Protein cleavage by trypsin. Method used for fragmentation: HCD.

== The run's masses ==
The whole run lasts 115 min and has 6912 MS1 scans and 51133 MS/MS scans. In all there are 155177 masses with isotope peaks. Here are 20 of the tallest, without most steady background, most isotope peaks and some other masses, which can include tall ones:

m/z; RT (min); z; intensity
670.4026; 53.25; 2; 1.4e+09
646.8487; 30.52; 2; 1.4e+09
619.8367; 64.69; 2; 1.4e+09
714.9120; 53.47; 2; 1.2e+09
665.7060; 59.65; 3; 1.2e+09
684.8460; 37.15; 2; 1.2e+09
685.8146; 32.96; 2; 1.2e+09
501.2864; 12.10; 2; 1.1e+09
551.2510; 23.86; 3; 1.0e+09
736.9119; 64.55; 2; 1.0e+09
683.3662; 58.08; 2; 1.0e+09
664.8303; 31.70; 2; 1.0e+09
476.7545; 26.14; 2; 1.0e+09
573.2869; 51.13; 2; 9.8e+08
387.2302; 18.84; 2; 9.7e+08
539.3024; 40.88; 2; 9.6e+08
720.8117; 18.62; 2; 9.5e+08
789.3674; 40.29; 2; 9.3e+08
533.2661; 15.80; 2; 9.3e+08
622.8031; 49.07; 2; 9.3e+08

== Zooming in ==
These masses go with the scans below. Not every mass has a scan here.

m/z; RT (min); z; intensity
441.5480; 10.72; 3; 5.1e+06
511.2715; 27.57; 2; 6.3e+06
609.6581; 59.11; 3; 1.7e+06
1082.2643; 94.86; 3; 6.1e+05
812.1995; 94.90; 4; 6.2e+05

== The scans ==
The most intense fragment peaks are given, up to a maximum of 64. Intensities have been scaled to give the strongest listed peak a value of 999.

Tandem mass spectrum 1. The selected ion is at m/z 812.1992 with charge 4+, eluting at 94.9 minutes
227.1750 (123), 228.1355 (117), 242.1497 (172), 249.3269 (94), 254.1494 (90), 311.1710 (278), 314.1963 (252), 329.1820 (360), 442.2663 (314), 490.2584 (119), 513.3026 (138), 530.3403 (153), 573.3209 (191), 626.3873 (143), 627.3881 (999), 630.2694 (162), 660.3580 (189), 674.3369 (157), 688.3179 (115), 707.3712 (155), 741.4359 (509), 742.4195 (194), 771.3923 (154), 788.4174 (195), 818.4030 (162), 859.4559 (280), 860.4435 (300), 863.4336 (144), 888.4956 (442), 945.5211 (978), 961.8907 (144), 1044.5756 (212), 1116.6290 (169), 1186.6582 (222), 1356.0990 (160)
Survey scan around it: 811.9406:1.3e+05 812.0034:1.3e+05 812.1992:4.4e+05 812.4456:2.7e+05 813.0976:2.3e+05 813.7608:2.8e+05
Fragment assignments: 227.1750: internal IL, 228.1355: internal AVG, 242.1497: internal QI, 311.1710: b3-H2O, 314.1963: y5^2+, 329.1820: b3, 442.2663: b4, 513.3026: y4-NH3, 626.3873: b6, 627.3881: y5, 741.4359: y6, 888.4956: y7, 945.5211: y8, 1044.5756: y9, 1186.6582: y11
Possible sequences:
1. ISQILAVENPTSVEIHDVLAAVGFNPLLER isolated at M+1 (0.90)

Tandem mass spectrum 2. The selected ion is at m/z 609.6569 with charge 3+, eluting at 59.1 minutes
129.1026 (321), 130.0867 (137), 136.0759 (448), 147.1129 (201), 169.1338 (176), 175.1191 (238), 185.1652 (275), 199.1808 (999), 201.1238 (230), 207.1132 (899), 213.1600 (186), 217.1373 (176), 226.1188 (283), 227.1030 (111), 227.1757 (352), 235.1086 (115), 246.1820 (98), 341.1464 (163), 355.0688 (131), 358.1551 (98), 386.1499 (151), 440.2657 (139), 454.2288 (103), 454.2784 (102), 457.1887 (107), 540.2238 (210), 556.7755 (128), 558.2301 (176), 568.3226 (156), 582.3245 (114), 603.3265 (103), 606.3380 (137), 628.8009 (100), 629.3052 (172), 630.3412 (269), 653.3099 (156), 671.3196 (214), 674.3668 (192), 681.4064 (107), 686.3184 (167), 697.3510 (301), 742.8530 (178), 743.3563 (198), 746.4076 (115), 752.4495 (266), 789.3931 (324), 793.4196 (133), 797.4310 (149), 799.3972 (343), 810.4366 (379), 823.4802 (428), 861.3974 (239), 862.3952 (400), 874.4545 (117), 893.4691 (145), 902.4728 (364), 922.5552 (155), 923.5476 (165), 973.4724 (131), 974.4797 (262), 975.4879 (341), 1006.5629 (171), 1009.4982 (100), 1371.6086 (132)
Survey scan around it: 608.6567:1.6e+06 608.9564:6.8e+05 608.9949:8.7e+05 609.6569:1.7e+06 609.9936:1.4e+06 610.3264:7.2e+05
Fragment assignments: 129.1026: y1-H2O, 130.0867: y1-NH3, 147.1129: y1, 201.1238: y2-NH3, 207.1132: a2, 235.1086: b2, 454.2784: y4, 568.3226: y5, 681.4064: y6, 752.4495: y7, 823.4802: y8, 922.5552: y9
Possible sequences:
1. SFPQC(+57.02)ATLVAALNHVAK (0.99)

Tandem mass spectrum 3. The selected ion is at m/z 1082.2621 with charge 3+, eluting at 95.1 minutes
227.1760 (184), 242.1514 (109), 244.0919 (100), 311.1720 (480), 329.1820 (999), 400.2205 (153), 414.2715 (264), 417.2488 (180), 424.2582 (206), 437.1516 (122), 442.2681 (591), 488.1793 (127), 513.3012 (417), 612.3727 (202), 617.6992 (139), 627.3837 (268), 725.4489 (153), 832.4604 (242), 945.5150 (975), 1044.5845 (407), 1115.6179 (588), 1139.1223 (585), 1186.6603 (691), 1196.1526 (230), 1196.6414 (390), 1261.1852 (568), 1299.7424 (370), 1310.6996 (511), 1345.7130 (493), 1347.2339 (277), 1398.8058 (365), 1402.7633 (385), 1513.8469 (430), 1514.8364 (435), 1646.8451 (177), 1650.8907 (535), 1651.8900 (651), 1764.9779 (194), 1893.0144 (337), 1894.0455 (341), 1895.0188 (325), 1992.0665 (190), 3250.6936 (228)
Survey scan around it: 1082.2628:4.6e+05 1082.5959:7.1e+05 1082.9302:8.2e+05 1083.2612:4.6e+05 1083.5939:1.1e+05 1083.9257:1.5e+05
Fragment assignments: 227.1760: internal IL, 242.1514: internal QI, 244.0919: internal EN, 311.1720: b3-H2O, 329.1820: b3, 400.2205: y3-NH3, 414.2715: a4, 417.2488: y3, 424.2582: b4-H2O, 442.2681: b4, 513.3012: y4-NH3, 627.3837: y5, 725.4489: b7, 945.5150: y8, 1044.5845: y9, 1115.6179: y10, 1139.1223: y21^2+, 1186.6603: y11, 1196.1526: y22^2+, 1299.7424: y12, 1345.7130: y25^2+, 1398.8058: y13, 1513.8469: y14, 1650.8907: y15, 1651.8900: y15 iso1, 1893.0144: y17, 1992.0665: y18
Possible sequences:
1. ISQILAVENPTSVEIHDVLAAVGFNPLLER (0.99)

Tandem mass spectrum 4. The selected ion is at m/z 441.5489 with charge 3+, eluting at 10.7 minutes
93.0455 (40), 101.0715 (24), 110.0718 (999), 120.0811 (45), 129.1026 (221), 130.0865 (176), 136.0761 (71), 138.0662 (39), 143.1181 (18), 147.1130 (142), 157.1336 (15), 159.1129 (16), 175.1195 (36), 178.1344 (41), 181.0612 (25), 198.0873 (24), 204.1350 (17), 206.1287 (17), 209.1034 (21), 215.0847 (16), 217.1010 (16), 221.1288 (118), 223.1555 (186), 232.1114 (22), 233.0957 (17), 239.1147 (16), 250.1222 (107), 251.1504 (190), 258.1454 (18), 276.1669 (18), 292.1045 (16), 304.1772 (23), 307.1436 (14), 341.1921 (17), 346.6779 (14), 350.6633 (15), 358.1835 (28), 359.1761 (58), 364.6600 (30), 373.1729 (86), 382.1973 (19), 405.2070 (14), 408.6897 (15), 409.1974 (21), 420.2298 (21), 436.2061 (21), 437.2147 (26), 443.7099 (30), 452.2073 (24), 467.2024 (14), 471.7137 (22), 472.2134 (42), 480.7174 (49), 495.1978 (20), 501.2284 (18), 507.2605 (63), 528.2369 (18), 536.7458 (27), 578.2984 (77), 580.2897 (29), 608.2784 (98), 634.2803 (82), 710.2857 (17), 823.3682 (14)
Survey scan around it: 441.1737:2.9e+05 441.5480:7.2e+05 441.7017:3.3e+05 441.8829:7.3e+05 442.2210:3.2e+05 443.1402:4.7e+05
Fragment assignments: 110.0718: imm(H), 129.1026: y1-H2O, 130.0865: y1-NH3, 147.1130: y1, 209.1034: internal HA, 217.1010: internal LC, 223.1555: a2, 232.1114: y2-H2O, 233.0957: y2-NH3, 250.1222: y2, 251.1504: b2, 258.1454: internal SGL, 304.1772: b3-H2O, 358.1835: y7^2+, 364.6600: b7-NH3^2+, 373.1729: b7^2+, 408.6897: b8^2+, 420.2298: y4, 437.2147: b4, 443.7099: y9^2+, 452.2073: b9^2+, 471.7137: b10-H2O^2+, 480.7174: b10^2+, 501.2284: y10^2+, 507.2605: y5, 528.2369: y11-NH3^2+, 536.7458: y11^2+, 578.2984: y6, 608.2784: b6
Possible sequences:
1. HLADGNHASGLCK (0.99)

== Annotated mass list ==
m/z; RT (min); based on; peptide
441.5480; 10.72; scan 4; HLADGNHASGLCK
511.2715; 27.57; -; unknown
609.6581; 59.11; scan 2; SFPQC(+57.02)ATLVAALNHVAK
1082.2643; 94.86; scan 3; ISQILAVENPTSVEIHDVLAAVGFNPLLER
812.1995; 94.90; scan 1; ISQILAVENPTSVEIHDVLAAVGFNPLLER isolated at M+1